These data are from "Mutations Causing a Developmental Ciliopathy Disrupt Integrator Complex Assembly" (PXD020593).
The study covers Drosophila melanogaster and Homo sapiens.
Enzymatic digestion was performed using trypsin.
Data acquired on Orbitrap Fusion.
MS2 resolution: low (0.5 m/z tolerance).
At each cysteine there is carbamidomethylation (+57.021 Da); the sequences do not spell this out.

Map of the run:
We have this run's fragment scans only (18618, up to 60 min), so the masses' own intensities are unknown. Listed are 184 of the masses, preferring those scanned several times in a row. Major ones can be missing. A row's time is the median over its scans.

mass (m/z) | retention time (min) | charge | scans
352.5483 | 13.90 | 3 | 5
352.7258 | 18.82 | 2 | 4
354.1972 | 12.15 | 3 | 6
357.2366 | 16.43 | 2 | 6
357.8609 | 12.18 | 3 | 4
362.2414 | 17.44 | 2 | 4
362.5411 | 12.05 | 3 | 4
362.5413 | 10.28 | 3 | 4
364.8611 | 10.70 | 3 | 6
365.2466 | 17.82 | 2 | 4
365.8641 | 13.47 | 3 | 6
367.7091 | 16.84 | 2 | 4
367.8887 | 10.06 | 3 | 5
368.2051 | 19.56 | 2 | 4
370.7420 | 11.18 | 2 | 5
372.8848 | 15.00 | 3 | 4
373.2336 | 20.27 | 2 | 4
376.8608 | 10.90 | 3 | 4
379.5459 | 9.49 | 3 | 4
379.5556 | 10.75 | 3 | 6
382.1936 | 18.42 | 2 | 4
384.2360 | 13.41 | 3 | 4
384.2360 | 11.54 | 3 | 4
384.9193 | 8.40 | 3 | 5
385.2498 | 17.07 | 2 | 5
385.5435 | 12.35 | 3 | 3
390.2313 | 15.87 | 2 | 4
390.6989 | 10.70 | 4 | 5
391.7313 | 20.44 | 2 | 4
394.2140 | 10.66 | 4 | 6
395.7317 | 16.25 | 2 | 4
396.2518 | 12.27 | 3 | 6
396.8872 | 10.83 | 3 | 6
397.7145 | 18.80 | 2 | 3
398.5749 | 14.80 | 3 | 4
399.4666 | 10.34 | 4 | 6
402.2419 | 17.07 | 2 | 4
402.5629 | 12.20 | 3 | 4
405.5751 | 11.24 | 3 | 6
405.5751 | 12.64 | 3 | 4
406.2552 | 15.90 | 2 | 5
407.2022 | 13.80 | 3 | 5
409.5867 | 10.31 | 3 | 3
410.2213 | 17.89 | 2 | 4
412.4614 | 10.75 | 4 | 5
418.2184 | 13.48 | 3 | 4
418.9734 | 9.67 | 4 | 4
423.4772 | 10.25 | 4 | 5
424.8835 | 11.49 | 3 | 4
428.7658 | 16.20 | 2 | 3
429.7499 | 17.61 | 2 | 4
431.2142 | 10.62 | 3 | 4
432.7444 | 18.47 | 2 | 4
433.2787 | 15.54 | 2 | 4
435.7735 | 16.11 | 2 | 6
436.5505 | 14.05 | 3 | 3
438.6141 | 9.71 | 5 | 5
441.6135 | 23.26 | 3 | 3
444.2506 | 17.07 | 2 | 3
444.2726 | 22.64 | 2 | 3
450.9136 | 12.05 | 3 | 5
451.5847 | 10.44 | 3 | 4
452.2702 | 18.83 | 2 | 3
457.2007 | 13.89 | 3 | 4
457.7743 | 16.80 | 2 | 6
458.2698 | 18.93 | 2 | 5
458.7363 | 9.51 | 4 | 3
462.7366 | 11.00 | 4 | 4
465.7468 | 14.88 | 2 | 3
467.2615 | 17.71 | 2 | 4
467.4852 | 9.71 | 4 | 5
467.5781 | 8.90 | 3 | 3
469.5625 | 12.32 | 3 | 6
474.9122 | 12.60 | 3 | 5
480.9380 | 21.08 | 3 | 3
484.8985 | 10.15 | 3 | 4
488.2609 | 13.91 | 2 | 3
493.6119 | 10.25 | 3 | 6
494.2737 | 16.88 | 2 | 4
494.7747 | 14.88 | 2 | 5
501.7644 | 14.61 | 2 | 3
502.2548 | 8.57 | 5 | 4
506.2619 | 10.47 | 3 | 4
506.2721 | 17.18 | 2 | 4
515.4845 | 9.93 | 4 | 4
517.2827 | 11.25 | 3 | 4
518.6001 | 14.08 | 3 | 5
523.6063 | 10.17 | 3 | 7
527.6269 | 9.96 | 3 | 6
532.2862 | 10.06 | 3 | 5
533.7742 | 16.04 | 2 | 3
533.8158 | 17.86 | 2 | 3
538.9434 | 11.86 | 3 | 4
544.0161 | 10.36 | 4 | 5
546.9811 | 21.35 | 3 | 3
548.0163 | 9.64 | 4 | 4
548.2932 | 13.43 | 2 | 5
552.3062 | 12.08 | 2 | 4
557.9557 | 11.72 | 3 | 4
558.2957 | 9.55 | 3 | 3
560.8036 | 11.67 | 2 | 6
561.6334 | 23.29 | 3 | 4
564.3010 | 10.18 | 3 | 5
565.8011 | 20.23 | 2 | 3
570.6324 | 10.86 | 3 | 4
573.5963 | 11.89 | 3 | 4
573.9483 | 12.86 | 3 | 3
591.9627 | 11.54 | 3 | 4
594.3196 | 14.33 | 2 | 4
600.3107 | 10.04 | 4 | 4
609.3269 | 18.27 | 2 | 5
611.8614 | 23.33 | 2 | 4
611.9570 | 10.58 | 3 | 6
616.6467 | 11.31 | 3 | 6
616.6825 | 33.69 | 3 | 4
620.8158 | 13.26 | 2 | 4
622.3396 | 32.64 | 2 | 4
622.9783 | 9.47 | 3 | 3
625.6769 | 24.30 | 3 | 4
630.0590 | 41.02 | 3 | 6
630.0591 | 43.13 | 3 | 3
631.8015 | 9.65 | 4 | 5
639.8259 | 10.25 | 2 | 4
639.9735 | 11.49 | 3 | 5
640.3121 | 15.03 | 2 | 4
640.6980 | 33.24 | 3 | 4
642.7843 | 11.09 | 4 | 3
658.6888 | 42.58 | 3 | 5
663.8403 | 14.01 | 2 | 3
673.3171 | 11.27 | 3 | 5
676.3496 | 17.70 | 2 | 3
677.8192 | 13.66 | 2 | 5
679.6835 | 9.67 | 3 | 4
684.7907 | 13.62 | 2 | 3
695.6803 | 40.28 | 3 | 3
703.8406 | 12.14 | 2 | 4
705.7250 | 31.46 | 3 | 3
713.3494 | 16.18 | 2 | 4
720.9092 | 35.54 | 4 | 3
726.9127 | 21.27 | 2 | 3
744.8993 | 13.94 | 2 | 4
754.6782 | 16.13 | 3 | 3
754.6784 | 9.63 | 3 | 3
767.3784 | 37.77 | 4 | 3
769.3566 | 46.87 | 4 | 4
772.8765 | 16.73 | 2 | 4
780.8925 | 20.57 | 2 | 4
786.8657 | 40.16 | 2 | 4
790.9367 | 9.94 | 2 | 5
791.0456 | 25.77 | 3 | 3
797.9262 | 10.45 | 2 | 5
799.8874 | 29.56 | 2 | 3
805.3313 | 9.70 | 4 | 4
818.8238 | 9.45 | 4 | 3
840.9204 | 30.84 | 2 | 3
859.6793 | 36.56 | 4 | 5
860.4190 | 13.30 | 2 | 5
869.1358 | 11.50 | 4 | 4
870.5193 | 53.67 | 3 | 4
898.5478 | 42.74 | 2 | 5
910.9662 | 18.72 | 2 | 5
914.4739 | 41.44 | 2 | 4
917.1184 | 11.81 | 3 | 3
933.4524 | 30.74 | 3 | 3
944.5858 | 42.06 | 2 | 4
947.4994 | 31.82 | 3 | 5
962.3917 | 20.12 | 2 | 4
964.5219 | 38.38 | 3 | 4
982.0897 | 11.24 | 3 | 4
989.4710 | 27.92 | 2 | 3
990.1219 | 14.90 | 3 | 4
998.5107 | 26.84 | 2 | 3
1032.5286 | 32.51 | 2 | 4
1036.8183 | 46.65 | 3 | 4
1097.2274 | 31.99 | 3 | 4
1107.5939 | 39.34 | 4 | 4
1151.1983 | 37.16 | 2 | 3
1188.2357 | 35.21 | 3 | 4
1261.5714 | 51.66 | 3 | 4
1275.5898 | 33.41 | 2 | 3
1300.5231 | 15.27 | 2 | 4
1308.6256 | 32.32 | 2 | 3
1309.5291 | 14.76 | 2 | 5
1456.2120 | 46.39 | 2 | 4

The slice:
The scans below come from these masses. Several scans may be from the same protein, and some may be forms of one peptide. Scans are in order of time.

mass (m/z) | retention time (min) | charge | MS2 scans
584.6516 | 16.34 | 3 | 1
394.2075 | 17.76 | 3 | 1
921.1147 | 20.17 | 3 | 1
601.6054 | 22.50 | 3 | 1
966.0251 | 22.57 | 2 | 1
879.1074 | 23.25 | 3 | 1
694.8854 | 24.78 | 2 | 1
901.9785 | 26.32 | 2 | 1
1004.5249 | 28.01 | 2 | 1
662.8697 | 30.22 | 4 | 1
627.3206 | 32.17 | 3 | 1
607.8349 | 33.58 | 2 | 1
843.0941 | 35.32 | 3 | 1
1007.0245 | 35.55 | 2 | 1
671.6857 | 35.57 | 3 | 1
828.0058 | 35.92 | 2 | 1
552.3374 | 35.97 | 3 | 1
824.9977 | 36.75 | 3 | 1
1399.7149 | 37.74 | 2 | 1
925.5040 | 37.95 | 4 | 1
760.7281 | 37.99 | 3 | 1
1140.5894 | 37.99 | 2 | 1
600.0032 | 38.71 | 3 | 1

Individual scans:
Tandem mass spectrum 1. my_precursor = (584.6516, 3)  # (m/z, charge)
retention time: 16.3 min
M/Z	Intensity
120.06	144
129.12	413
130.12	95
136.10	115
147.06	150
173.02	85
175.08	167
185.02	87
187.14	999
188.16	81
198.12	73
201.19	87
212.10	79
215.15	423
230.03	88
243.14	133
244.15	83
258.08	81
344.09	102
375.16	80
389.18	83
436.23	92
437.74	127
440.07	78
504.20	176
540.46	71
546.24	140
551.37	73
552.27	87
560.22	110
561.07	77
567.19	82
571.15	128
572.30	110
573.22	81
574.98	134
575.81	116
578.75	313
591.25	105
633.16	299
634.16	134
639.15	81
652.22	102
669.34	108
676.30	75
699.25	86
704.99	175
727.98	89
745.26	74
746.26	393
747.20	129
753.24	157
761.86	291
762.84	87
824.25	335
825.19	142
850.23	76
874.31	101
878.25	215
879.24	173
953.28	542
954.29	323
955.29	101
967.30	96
Peptide matches:
1. DNNARPPLKLEESIR (confidence 0.99)
Ions assigned: 175.08: y1 | 212.10: b2-18 | 230.03: b2 | 344.09: b3 | 375.16: y3 | 437.74: y7^2+ | 440.07: b8^2+ | 504.20: y4 | 551.37: b10-18^2+ | 560.22: b10^2+ | 571.15: b5 | 578.75: prec-18^3+ | 591.25: y10^2+ | 633.16: y5 | 634.16: y5 M+1 | 669.34: y11^2+ | 704.99: y12^2+ | 746.26: y6 | 747.20: y6 M+1 | 761.86: y13^2+ | 874.31: y7 | 878.25: b8

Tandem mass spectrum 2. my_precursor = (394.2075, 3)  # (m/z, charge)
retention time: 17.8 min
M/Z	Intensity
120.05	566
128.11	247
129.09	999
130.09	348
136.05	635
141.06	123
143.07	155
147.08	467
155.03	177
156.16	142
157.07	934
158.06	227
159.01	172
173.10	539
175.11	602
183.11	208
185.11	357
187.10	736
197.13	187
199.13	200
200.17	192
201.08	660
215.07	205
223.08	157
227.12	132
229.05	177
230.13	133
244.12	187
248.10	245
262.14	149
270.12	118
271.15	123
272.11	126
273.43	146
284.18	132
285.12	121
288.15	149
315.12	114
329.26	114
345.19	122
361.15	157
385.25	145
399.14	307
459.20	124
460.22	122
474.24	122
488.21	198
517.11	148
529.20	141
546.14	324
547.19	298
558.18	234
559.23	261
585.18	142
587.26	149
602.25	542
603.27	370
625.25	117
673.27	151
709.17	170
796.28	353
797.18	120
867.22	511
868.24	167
Peptide matches:
1. VTIASYFHSR (confidence 0.99)
Ions assigned: 120.05: F immonium | 136.05: Y immonium | 157.07: y1-18 | 173.10: a2 | 175.11: y1 | 201.08: b2 | 244.12: y2-18 | 262.14: y2 | 385.25: b4 | 399.14: y3 | 529.20: y4-17 | 546.14: y4 | 796.28: y6 | 797.18: y6 M+1 | 867.22: y7 | 868.24: y7 M+1

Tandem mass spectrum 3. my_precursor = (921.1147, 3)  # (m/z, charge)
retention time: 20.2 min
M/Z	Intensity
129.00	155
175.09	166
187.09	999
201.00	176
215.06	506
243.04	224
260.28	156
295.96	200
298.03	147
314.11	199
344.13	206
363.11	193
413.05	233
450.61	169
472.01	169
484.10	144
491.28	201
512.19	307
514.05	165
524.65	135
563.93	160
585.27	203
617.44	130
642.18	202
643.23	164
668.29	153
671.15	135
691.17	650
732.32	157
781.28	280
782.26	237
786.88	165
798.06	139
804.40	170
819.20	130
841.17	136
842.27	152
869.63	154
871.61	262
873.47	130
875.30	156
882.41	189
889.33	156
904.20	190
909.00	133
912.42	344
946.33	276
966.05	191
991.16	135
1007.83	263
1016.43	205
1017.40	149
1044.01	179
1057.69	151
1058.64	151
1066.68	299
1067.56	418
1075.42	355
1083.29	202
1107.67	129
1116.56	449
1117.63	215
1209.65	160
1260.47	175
Peptide matches:
1. TLESVVTTNSASGSACLSNTPTADHIK (confidence 0.99)
Ions assigned: 129.00: y1-18 | 187.09: a2 | 215.06: b2 | 344.13: b3 | 413.05: b4-18 | 512.19: y4 | 668.29: b14^2+ | 781.28: y7 | 882.41: y8 | 909.00: y18^2+ | 966.05: y19^2+ | 991.16: b20^2+ | 1016.43: y20^2+ | 1116.56: y22^2+ | 1209.65: y24^2+

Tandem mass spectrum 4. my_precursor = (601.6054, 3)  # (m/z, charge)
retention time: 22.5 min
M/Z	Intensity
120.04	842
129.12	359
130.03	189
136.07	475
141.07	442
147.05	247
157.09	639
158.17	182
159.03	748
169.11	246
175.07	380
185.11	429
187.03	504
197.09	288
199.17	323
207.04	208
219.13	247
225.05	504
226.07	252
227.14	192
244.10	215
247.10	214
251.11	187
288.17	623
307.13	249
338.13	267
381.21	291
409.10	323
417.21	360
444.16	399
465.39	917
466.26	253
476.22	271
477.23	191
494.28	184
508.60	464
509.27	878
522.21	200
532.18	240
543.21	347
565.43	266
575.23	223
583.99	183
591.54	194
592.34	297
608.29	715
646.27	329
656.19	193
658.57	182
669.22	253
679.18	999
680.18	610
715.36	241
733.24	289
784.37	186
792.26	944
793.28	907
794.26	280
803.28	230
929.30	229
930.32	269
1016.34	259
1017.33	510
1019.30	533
Peptide matches:
1. GEGDNDPVSEFIVHCK (confidence 0.99)
Ions assigned: 120.04: F immonium | 129.12: y1-18 | 147.05: y1 | 159.03: a2 | 169.11: b2-18 | 187.03: b2 | 244.10: b3 | 307.13: y2 | 444.16: y3 | 543.21: y4 | 565.43: b11-18^2+ | 608.29: y10^2+ | 656.19: y5 | 784.37: b8 | 803.28: y6 | 1019.30: y8

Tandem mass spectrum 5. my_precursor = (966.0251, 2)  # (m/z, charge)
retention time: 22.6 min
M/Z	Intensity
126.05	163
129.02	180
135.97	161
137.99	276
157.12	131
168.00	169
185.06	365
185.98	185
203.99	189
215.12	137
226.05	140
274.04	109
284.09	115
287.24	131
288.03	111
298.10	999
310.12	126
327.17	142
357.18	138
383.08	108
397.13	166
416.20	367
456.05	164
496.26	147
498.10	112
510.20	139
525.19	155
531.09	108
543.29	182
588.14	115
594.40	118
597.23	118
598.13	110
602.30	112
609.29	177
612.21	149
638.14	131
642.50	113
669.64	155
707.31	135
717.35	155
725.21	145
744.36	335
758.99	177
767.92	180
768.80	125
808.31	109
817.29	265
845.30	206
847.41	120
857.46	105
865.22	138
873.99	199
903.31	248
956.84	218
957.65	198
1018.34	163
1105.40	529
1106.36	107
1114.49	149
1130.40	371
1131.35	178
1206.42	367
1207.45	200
Peptide matches:
1. AILVTNLTSDATEADLRK (confidence 0.99)
Ions assigned: 129.02: y1-18 | 185.06: b2 | 298.10: b3 | 397.13: b4 | 416.20: y3 | 498.10: b5 | 531.09: y4 | 602.30: y5 | 612.21: b6 | 707.31: b7-18 | 717.35: y13^2+ | 725.21: b7 | 767.92: y14^2+ | 808.31: b8-18 or y15-18^2+ | 817.29: y15^2+ | 873.99: y16^2+ | 903.31: y8 | 956.84: prec-18^2+ | 1018.34: y9 | 1105.40: y10 | 1106.36: y10 M+1 | 1206.42: y11 | 1207.45: y11 M+1

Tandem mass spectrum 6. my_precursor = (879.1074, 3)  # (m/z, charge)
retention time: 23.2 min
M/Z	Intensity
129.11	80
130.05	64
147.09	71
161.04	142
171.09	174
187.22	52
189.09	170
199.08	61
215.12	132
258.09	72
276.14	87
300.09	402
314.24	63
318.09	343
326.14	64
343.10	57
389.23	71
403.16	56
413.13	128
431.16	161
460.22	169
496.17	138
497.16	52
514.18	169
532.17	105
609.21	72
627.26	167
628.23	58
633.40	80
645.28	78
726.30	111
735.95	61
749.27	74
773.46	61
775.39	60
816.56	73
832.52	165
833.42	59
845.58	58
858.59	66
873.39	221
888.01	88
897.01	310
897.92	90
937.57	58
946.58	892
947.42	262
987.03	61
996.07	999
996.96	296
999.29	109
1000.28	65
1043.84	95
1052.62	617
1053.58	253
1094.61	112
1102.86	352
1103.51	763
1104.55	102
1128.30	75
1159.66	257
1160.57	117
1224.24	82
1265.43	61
Peptide matches:
1. TSELTLVVENVGKHESYSSDALEK (confidence 0.99)
Ions assigned: 129.11: y1-18 | 147.09: y1 | 161.04: a2 | 171.09: b2-18 | 189.09: b2 | 258.09: y2-18 | 276.14: y2 | 300.09: b3-18 | 318.09: b3 | 389.23: y3 | 403.16: a4 | 413.13: b4-18 | 431.16: b4 | 460.22: y4 | 514.18: b5-18 | 532.17: b5 | 627.26: b6-18 | 628.23: b6-18 M+1 | 633.40: y11^2+ | 735.95: y20^3+ | 749.27: y7 | 773.46: y21^3+ | 775.39: y14^2+ | 816.56: y22^3+ | 832.52: y15^2+ | 845.58: y23^3+ | 873.39: prec-18^3+ | 888.01: y16-18^2+ | 897.01: y16^2+ | 937.57: y17-18^2+ | 946.58: y17^2+ | 987.03: y18-18^2+ | 996.07: y18^2+ | 999.29: y9 | 1000.28: y9 M+1 | 1052.62: y19^2+ | 1103.51: y20^2+ | 1128.30: y10 | 1159.66: y21^2+ | 1224.24: y22^2+ | 1265.43: y11

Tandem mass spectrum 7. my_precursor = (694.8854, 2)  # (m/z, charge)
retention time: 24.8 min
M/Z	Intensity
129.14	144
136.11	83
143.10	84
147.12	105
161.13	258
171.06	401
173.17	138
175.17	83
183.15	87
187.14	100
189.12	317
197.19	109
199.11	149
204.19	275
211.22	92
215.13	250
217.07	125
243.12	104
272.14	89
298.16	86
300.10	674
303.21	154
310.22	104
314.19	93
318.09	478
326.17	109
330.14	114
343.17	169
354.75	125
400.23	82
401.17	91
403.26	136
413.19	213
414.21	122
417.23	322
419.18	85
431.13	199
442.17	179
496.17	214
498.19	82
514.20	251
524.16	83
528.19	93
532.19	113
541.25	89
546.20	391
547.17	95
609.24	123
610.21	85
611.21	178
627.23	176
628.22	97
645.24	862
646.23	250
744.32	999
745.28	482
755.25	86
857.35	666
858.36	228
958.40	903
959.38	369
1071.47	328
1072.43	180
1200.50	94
Against scan 6, this peptide measures about 1246.54 Da lighter. The peaks in common include that scan's b2, b3, b4, b5 and y1.
Peptide matches:
1. TSELTLVVENVGK (confidence 0.99)
Ions assigned: 147.12: y1 | 161.13: a2 | 171.06: b2-18 | 189.12: b2 | 204.19: y2 | 300.10: b3-18 | 303.21: y3 | 318.09: b3 | 400.23: y4-17 | 403.26: a4 | 413.19: b4-18 | 417.23: y4 | 431.13: b4 | 514.20: b5-18 | 528.19: y5-18 | 532.19: b5 | 546.20: y5 | 547.17: y5 M+1 | 627.23: b6-18 or y6-18 | 645.24: y6 | 646.23: y6 M+1 | 744.32: y7 | 745.28: y7 M+1 | 857.35: y8 | 858.36: y8 M+1 | 958.40: y9 | 959.38: y9 M+1 | 1071.47: y10 | 1072.43: y10 M+1 | 1200.50: y11

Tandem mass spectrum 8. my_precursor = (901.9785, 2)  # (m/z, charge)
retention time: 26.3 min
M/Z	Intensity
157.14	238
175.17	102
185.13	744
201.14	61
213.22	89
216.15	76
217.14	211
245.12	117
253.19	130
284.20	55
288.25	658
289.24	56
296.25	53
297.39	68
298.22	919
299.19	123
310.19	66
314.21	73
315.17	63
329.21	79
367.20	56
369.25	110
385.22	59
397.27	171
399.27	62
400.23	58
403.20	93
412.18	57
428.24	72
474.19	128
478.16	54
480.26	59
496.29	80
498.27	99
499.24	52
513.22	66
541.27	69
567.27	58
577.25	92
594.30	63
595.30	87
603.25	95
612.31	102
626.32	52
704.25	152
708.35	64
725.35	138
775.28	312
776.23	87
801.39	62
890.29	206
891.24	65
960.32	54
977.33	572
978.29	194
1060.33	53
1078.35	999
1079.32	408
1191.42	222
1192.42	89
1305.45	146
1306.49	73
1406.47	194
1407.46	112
Against scan 5, the neutral mass is about 128.09 Da lighter. Recurring here: that scan's b2, b3, b4, b5, b6 and b7. Shifted by that mass: scan 5's y3 to 288.25 (y2 here), y4 to 403.20 (y3 here), y5 to 474.19 (y4 here), y8 to 775.28 (y7 here), y9 to 890.29 (y8 here).
Peptide matches:
1. AILVTNLTSDATEADLR (confidence 0.99)
Ions assigned: 157.14: a2 or y1-18 | 175.17: y1 | 185.13: b2 | 288.25: y2 | 298.22: b3 | 369.25: a4 | 385.22: y3-18 | 397.27: b4 | 403.20: y3 | 474.19: y4 | 480.26: b5-18 | 498.27: b5 | 594.30: b6-18 | 595.30: b6-17 | 603.25: y5 | 612.31: b6 | 704.25: y6 | 708.35: b7-17 | 725.35: b7 | 775.28: y7 | 776.23: y7 M+1 | 890.29: y8 | 891.24: y8 M+1 | 960.32: y9-17 | 977.33: y9 | 978.29: y9 M+1 | 1060.33: y10-18 | 1078.35: y10 | 1079.32: y10 M+1 | 1191.42: y11 | 1192.42: y11 M+1 | 1305.45: y12 | 1306.49: y12 M+1 | 1406.47: y13 | 1407.46: y13 M+1

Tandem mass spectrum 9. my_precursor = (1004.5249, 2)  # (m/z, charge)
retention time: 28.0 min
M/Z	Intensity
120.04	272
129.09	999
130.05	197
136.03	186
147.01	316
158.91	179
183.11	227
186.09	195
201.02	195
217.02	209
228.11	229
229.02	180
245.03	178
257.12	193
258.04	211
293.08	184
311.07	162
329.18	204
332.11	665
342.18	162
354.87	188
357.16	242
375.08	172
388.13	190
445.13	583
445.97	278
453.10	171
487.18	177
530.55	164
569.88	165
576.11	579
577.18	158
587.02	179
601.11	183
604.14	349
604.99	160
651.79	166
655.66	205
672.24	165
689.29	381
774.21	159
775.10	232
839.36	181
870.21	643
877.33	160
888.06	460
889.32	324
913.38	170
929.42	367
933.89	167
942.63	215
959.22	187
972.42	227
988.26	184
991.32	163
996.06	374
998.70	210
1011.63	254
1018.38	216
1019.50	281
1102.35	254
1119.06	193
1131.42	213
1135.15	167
Peptide matches:
1. KVFNDSGEIESIIMLGQK (confidence 0.99)
Ions assigned: 120.04: F immonium | 147.01: y1 | 228.11: b2 | 258.04: y2-17 | 332.11: y3 | 357.16: b3-18 | 375.08: b3 | 445.13: y4 | 576.11: y5 | 577.18: y5 M+1 | 604.14: b5 | 604.99: b5 M+1 | 672.24: y6-17 | 689.29: y6 | 877.33: b8 | 889.32: y8 | 972.42: b9-18 | 1018.38: y9 | 1102.35: b10-17 | 1131.42: y10

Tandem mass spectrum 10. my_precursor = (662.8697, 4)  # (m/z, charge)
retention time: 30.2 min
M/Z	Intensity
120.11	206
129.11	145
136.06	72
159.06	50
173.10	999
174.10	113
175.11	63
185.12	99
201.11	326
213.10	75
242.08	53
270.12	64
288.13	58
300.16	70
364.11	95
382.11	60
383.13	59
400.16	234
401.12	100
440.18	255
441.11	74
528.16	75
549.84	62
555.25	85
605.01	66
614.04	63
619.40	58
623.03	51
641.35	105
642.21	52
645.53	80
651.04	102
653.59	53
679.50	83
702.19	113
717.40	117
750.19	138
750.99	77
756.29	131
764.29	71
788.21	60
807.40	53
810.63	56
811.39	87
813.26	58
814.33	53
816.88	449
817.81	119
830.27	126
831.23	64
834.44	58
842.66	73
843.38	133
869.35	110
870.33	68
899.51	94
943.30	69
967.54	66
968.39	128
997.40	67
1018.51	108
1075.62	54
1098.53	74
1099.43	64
Peptide matches:
1. TVSLVLTHLANCIQTQLDLKPGAR (confidence 0.99)
Ions assigned: 173.10: a2 | 201.11: b2 | 270.12: b3-18 | 288.13: b3 | 382.11: y4-18 | 400.16: y4 | 528.16: y5 | 549.84: y10^2+ | 641.35: y6 | 642.21: y6 M+1 | 679.50: y18^3+ | 717.40: y19^3+ | 750.19: y13^2+ or y20^3+ | 756.29: y7 | 807.40: y14^2+ | 816.88: y22^3+ | 843.38: y15^2+ | 869.35: y8 | 870.33: y8 M+1 | 899.51: y16^2+ | 968.39: y17^2+ | 997.40: y9 | 1018.51: y18^2+ | 1098.53: y10 | 1099.43: y10 M+1

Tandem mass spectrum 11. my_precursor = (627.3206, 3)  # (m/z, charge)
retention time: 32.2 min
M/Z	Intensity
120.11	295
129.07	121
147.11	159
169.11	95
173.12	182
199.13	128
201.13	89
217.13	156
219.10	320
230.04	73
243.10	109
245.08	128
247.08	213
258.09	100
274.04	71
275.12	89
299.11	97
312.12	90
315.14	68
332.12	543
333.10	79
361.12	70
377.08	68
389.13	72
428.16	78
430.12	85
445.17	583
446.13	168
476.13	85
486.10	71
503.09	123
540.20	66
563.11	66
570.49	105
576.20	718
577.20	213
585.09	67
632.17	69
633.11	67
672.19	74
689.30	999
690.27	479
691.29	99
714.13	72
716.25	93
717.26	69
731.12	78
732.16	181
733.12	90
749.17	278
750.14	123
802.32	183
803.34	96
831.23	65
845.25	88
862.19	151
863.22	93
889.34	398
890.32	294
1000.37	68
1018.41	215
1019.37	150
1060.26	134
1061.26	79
Relative to scan 9, this peptide measures about 128.10 Da lighter. Recurring here: scan 9's y1, y3, y4, y5, y6, y8 and y9. Shifted by that mass: scan 9's b3 to 247.08 (b2 here), b5 to 476.13 (b4 here), b8 to 749.17 (b7 here).
Peptide matches:
1. VFNDSGEIESIIMLGQK (confidence 0.99)
Ions assigned: 120.11: F immonium | 147.11: y1 | 219.10: a2 | 247.08: b2 | 258.09: y2-17 | 275.12: y2 | 315.14: y3-17 | 332.12: y3 | 361.12: b3 | 428.16: y4-17 | 445.17: y4 | 446.13: y4 M+1 | 476.13: b4 | 563.11: b5 | 576.20: y5 | 577.20: y5 M+1 | 672.19: y6-17 | 689.30: y6 | 690.27: y6 M+1 | 731.12: b7-18 | 732.16: b7-17 | 733.12: b7-17 M+1 | 749.17: b7 | 750.14: b7 M+1 | 802.32: y7 | 845.25: b8-17 | 862.19: b8 | 863.22: b8 M+1 | 889.34: y8 | 1000.37: y9-18 | 1018.41: y9 | 1019.37: y9 M+1

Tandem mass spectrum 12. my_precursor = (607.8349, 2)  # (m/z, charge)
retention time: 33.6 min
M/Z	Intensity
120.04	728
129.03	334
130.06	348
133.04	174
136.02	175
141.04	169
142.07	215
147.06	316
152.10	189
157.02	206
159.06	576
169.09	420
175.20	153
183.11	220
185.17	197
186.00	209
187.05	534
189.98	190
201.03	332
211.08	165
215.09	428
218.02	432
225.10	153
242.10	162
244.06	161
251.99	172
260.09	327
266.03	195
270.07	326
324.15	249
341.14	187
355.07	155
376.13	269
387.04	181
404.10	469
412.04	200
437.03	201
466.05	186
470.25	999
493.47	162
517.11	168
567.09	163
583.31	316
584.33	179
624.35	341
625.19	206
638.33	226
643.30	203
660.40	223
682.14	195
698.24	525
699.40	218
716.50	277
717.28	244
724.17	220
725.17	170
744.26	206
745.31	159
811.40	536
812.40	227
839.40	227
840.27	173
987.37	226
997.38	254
Peptide matches:
1. CGWLDIPLLK (confidence 0.99)
Ions assigned: 129.03: y1-18 | 133.04: a1 | 147.06: y1 | 159.06: W immonium | 189.98: a2 | 218.02: b2 | 242.10: y2-18 | 260.09: y2 | 376.13: a3 | 404.10: b3 | 470.25: y4 | 517.11: b4 | 583.31: y5 | 698.24: y6 | 699.40: y6 M+1 | 811.40: y7 | 812.40: y7 M+1 | 997.38: y8

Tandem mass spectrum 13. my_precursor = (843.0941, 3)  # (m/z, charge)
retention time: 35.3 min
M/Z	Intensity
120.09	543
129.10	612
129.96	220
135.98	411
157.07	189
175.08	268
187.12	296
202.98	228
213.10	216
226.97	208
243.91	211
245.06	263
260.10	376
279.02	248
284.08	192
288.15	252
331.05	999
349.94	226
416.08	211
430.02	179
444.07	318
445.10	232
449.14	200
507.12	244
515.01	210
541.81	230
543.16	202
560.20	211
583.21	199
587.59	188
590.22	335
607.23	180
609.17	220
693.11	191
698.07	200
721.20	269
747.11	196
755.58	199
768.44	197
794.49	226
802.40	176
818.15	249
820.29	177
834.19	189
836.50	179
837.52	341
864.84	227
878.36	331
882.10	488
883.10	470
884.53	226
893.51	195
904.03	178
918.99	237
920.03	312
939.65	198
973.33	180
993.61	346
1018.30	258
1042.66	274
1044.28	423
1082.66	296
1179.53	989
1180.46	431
Peptide matches:
1. SDQIVADYIDDLPDFVNPHILK (confidence 0.99)
Ions assigned: 120.09: F immonium | 129.10: y1-18 | 135.98: Y immonium | 187.12: y3^2+ | 202.98: b2 | 260.10: y2 | 331.05: b3 | 416.08: a4 | 444.07: b4 | 541.81: y9^2+ | 543.16: b5 | 590.22: y10^2+ or y5-17 | 607.23: y5 | 609.17: b11-18^2+ | 721.20: y6 | 802.40: y7-18 | 820.29: y7 | 904.03: b16^2+ | 1042.66: y18^2+ | 1179.53: y10 | 1180.46: y10 M+1

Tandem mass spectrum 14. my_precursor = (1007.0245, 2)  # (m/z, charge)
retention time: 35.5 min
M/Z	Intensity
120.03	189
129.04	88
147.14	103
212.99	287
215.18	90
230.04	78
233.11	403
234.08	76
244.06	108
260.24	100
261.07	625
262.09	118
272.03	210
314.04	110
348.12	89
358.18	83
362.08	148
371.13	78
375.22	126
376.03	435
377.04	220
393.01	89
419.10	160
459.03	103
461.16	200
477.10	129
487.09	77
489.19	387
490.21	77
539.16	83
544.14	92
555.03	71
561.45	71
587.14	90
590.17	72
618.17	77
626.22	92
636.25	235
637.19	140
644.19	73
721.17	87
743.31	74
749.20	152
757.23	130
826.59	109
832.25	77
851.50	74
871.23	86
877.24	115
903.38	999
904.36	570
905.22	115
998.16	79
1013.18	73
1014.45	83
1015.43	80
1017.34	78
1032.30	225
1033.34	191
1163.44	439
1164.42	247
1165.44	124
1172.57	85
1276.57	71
Peptide matches:
1. FLTPDYIMEPGIFTQLK (confidence 0.99)
Ions assigned: 129.04: y1-18 | 147.14: y1 | 233.11: a2 | 244.06: b2-17 | 261.07: b2 | 362.08: b3 | 371.13: y3-17 | 459.03: b4 | 489.19: y4 | 490.21: y4 M+1 | 618.17: y5-18 | 636.25: y5 | 749.20: y6 | 826.59: y14^2+ | 832.25: b7-18 | 903.38: y8 | 904.36: y8 M+1 | 1014.45: y9-18 | 1032.30: y9 | 1163.44: y10 | 1164.42: y10 M+1 | 1276.57: y11

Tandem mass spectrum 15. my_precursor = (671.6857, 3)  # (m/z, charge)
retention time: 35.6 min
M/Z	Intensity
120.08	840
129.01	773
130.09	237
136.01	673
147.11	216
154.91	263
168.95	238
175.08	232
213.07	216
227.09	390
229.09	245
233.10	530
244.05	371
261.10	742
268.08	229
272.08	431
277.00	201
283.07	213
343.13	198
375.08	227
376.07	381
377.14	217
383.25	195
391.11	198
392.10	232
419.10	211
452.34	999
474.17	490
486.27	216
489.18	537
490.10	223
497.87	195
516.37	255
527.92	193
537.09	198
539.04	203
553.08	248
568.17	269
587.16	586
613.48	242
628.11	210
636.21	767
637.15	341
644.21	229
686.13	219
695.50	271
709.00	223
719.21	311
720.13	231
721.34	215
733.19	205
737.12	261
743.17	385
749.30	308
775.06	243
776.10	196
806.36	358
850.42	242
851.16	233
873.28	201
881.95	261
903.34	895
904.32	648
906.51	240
The same neutral mass as scan 14, at another charge and at about the same time. Recurring here: scan 14's b2, y1, y4, y5, y6 and y8.
Peptide matches:
1. FLTPDYIMEPGIFTQLK (confidence 0.99)
Ions assigned: 120.08: F immonium | 129.01: y1-18 | 136.01: Y immonium | 147.11: y1 | 233.10: a2 | 261.10: b2 | 375.08: y6^2+ | 452.34: y8^2+ | 489.18: y4 | 490.10: y4 M+1 | 636.21: y5 | 637.15: y5 M+1 | 719.21: b6-18 | 737.12: b6 | 749.30: y6 | 806.36: y7 | 850.42: b7 | 903.34: y8 | 904.32: y8 M+1

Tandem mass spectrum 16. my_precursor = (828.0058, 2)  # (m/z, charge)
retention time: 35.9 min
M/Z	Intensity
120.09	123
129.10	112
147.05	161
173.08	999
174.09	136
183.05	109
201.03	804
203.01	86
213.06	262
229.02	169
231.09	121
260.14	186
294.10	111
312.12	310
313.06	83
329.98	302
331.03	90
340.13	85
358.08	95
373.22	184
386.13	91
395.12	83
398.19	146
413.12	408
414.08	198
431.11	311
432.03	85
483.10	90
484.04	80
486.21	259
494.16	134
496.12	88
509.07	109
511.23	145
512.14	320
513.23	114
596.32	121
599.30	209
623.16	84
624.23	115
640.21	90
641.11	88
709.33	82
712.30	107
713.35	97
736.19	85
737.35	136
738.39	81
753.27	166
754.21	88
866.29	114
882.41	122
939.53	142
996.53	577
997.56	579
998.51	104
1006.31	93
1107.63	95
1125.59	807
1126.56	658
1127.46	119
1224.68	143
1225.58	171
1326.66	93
Peptide matches:
1. TVETVEGGGLIILLLK (confidence 0.99)
Ions assigned: 147.05: y1 | 173.08: a2 | 183.05: b2-18 | 201.03: b2 | 260.14: y2 | 312.12: b3-18 | 329.98: b3 | 373.22: y3 | 413.12: b4-18 | 431.11: b4 | 432.03: b4 M+1 | 486.21: y4 | 512.14: b5-18 | 513.23: b5-18 M+1 | 599.30: y5 | 712.30: y6 | 882.41: y8 | 939.53: y9 | 996.53: y10 | 1107.63: y11-18 | 1125.59: y11 | 1126.56: y11 M+1 | 1224.68: y12

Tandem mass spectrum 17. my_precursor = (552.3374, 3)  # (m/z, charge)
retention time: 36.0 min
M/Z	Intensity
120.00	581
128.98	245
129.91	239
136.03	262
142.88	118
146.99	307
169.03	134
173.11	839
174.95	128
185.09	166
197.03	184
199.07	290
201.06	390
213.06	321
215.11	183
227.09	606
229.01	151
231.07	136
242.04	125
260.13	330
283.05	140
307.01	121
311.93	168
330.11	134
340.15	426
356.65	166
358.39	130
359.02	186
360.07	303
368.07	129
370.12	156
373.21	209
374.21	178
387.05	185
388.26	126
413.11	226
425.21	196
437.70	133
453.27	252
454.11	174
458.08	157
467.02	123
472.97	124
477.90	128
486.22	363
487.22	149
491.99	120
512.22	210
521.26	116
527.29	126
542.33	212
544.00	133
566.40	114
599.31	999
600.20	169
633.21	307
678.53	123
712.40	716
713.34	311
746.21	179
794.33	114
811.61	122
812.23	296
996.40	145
The same neutral mass as scan 16, at another charge and at about the same time. The peaks in common include scan 16's b2, b3, y1, y2, y3, y4, y5 and y6.
Peptide matches:
1. TVETVEGGGLIILLLK (confidence 0.99)
Ions assigned: 128.98: y1-18 | 146.99: y1 | 173.11: a2 | 201.06: b2 | 242.04: y2-18 | 260.13: y2 | 330.11: b3 | 356.65: y6^2+ | 373.21: y3 | 387.05: b8^2+ | 413.11: b4-18 or y7^2+ | 486.22: y4 | 487.22: y4 M+1 | 599.31: y5 | 600.20: y5 M+1 | 712.40: y6 | 713.34: y6 M+1 | 812.23: b9-18

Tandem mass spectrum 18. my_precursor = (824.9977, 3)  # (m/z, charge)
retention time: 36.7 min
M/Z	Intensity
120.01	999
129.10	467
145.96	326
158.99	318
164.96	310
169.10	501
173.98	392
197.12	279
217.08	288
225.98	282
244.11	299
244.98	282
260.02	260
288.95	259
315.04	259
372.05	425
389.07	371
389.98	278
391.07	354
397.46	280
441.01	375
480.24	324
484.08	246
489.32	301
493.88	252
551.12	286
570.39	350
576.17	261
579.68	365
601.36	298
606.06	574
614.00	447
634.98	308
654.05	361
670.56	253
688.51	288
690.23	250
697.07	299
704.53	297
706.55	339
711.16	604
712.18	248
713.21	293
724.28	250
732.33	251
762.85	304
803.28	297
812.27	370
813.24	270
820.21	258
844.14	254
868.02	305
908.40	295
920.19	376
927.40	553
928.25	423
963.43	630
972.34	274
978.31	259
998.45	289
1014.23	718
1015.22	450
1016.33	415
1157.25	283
Peptide matches:
1. (ac)-MDTCFFCGAVDLSDTGSSSSMR (confidence 0.99)
Ions assigned: 120.01: F immonium | 145.96: a1 | 173.98: b1 | 197.12: y3^2+ | 288.95: b2 | 372.05: b3-18 | 480.24: y4 | 654.05: y6 | 697.07: b5 | 706.55: y14^2+ | 711.16: y7 | 712.18: y7 M+1 | 812.27: y8 | 844.14: b6 | 927.40: y9 | 1014.23: y10 | 1015.22: y10 M+1

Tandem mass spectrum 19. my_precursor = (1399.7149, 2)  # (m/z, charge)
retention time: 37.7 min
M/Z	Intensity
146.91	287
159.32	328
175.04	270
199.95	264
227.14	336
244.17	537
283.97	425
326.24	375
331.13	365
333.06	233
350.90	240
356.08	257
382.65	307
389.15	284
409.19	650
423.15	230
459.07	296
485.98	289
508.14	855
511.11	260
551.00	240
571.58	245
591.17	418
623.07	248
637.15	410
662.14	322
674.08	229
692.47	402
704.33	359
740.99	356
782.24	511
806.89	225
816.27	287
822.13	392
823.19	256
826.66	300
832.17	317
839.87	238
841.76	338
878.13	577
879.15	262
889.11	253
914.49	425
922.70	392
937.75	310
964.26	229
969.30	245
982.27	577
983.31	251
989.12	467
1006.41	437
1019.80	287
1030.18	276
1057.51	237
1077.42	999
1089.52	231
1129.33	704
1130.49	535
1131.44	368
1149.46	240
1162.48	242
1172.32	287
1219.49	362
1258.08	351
Peptide matches:
1. LISDAGFQSEITSISTAAQQIEVFSR (confidence 0.90)
Ions assigned: 175.04: y1 | 227.14: b2 | 409.19: y3 | 508.14: y4 | 637.15: y5 | 704.33: b7 | 832.17: b8 | 878.13: y7 | 879.15: y7 M+1 | 1006.41: y8 | 1030.18: b10-18 | 1077.42: y9

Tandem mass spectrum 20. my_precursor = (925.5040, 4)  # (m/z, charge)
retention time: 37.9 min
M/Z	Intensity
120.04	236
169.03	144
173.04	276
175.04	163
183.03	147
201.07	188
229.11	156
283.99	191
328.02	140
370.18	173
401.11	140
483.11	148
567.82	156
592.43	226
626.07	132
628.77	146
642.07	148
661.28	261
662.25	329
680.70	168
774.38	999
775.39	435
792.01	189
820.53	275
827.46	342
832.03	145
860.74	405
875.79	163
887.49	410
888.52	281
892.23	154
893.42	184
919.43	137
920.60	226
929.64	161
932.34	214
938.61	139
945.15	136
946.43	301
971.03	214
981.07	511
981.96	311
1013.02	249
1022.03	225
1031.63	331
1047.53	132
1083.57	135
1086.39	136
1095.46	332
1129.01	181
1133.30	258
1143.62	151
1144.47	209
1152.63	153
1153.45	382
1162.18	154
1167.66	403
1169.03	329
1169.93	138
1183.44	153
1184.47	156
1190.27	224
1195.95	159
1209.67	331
Peptide matches:
1. LSTDSCPTHLAVLDEVAAVHPTLQQQILFLLIR (confidence 0.99)
Ions assigned: 120.04: F immonium | 173.04: a2 | 175.04: y1 | 183.03: b2-18 | 201.07: b2 | 283.99: b3-18 | 401.11: y3 | 592.43: b11^2+ | 661.28: y5 | 774.38: y6 | 775.39: y6 M+1 | 792.01: y13^2+ | 820.53: b15^2+ | 860.74: y14^2+ or b16-18^2+ | 887.49: y7 | 888.52: y7 M+1 | 946.43: y25^3+ | 981.07: y17^2+ | 1095.46: y19^2+ | 1133.30: y30^3+ | 1143.62: y9 | 1152.63: y20^2+ | 1183.44: b11 | 1209.67: y21^2+

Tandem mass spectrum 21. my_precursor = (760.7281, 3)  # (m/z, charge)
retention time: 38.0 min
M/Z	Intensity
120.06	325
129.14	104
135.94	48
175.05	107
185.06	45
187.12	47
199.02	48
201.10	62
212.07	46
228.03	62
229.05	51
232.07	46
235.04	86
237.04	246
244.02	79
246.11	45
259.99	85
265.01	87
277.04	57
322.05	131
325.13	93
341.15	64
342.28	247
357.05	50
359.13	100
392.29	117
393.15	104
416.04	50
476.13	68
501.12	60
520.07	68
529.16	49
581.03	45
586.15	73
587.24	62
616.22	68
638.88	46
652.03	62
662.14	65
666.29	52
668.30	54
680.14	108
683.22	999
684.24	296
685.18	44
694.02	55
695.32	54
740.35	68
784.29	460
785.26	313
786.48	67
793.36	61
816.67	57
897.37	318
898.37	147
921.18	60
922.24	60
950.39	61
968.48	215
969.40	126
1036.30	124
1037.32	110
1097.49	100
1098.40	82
Peptide matches:
1. TYGVCVLQDFEALTPNLLAR (confidence 0.99)
Ions assigned: 120.06: F immonium | 135.94: Y immonium | 175.05: y1 | 228.03: y2-18 | 237.04: a2 or y4^2+ | 246.11: y2 | 265.01: b2 | 322.05: b3 | 342.28: y6^2+ | 359.13: y3 | 581.03: b5 | 586.15: y5 | 662.14: b6-18 | 666.29: y6-17 | 680.14: b6 | 683.22: y6 | 684.24: y6 M+1 | 784.29: y7 | 793.36: b7 | 897.37: y8 | 898.37: y8 M+1 | 950.39: y9-18 | 968.48: y9 | 969.40: y9 M+1 | 1036.30: b9 | 1097.49: y10 | 1098.40: y10 M+1

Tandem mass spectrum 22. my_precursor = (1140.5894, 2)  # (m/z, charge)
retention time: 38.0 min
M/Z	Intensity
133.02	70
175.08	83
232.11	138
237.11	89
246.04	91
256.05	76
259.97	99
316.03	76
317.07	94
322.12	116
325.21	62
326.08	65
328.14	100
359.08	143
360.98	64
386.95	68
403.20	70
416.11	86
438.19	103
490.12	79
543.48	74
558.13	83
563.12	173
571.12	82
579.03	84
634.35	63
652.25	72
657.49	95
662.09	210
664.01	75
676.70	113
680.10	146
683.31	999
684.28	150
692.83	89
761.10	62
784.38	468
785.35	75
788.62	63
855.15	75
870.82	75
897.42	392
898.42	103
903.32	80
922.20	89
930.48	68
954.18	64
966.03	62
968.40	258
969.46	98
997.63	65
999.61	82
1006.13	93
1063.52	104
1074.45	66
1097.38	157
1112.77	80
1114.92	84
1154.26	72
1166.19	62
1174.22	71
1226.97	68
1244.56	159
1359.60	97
The same neutral mass as scan 21, in a different charge state and at about the same time. The peaks in common include that scan's y1, y2, y3, y6, y7, y8, y9 and y10.
Peptide matches:
1. TYGVCVLQDFEALTPNLLAR (confidence 0.99)
Ions assigned: 175.08: y1 | 237.11: a2 | 246.04: y2 | 322.12: b3 | 359.08: y3 | 403.20: b4-18 | 563.12: b5-18 | 652.25: a6 | 662.09: b6-18 | 680.10: b6 | 683.31: y6 | 684.28: y6 M+1 | 784.38: y7 | 785.35: y7 M+1 | 897.42: y8 | 898.42: y8 M+1 | 903.32: b8-18 | 930.48: y16^2+ | 968.40: y9 | 969.46: y9 M+1 | 999.61: y18-18^2+ | 1097.38: y10 | 1244.56: y11 | 1359.60: y12

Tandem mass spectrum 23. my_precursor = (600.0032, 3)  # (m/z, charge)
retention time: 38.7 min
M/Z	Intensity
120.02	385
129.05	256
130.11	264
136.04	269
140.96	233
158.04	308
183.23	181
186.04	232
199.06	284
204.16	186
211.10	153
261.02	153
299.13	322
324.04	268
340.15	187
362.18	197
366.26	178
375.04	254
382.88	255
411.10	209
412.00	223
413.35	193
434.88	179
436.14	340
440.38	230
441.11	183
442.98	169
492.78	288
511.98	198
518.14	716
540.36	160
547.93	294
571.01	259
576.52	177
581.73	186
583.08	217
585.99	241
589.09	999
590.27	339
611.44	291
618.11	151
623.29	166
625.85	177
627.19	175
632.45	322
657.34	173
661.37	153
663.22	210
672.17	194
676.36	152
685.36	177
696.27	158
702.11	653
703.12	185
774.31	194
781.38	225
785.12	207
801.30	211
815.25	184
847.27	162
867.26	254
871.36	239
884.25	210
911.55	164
Peptide matches:
1. NALLDVEEVLLAGVGTGK (confidence 0.99)
Ions assigned: 158.04: a2 | 186.04: b2 or y2-18 | 204.16: y2 | 299.13: b3 | 362.18: y4 | 412.00: b4 | 518.14: y6 | 589.09: y7 | 590.27: y7 M+1 | 702.11: y8 | 703.12: y8 M+1 | 815.25: y9 | 867.26: b8-17 | 884.25: b8

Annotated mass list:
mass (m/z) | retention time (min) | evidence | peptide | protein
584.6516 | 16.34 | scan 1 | DNNARPPLKLEESIR | l(1)G0020
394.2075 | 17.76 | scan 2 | VTIASYFHSR | AGO2
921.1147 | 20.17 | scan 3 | TLESVVTTNSASGSACLSNTPTADHIK | CG17528
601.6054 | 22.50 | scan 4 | GEGDNDPVSEFIVHCK | TH1
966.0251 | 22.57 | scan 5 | AILVTNLTSDATEADLRK | mod
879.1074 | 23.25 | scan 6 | TSELTLVVENVGKHESYSSDALEK | mod
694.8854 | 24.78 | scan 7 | TSELTLVVENVGK | mod
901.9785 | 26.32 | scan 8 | AILVTNLTSDATEADLR | mod
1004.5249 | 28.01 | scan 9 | KVFNDSGEIESIIMLGQK | mod
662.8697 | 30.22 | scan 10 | TVSLVLTHLANCIQTQLDLKPGAR | Sry-delta
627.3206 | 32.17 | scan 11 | VFNDSGEIESIIMLGQK | mod
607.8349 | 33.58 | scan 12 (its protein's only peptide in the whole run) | CGWLDIPLLK | Adss (rests on one peptide)
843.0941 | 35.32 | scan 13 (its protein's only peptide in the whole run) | SDQIVADYIDDLPDFVNPHILK | Rev1 (rests on one peptide)
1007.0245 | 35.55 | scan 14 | FLTPDYIMEPGIFTQLK | TH1
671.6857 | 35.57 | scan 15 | FLTPDYIMEPGIFTQLK | TH1
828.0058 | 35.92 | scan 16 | TVETVEGGGLIILLLK | l(1)G0020
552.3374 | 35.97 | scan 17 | TVETVEGGGLIILLLK | l(1)G0020
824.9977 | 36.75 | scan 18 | (ac)-MDTCFFCGAVDLSDTGSSSSMR | Sry-delta
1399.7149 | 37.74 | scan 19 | LISDAGFQSEITSISTAAQQIEVFSR | TH1
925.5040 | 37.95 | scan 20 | LSTDSCPTHLAVLDEVAAVHPTLQQQILFLLIR | TH1
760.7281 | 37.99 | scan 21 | TYGVCVLQDFEALTPNLLAR | l(1)G0020
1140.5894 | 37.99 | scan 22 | TYGVCVLQDFEALTPNLLAR | l(1)G0020
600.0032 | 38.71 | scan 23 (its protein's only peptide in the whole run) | NALLDVEEVLLAGVGTGK | ush (rests on one peptide)

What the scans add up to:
- Scans 1, 16, 17, 21 and 22: 3 peptides of RNA cytidine acetyltransferase (l(1)G0020, Q9W3C1). These scans cover residues 114-149 and 429-443 of its 1008 residues.
- Scans 4, 14, 15, 19 and 20: 4 peptides of Negative elongation factor D (TH1, Q24134). These scans cover residues 39-55, 166-191, 432-464 and 557-572 of its 578 residues.
- Scans 5, 6, 7, 8, 9 and 11: 6 peptides of DNA-binding protein modulo (mod, P13469). These scans cover residues 337-360 and 421-455 of its 542 residues.
- Scans 10 and 18: 2 peptides of Serendipity locus protein delta (Sry-delta, P07664). These scans cover residues 1-22 and 36-59 of its 433 residues.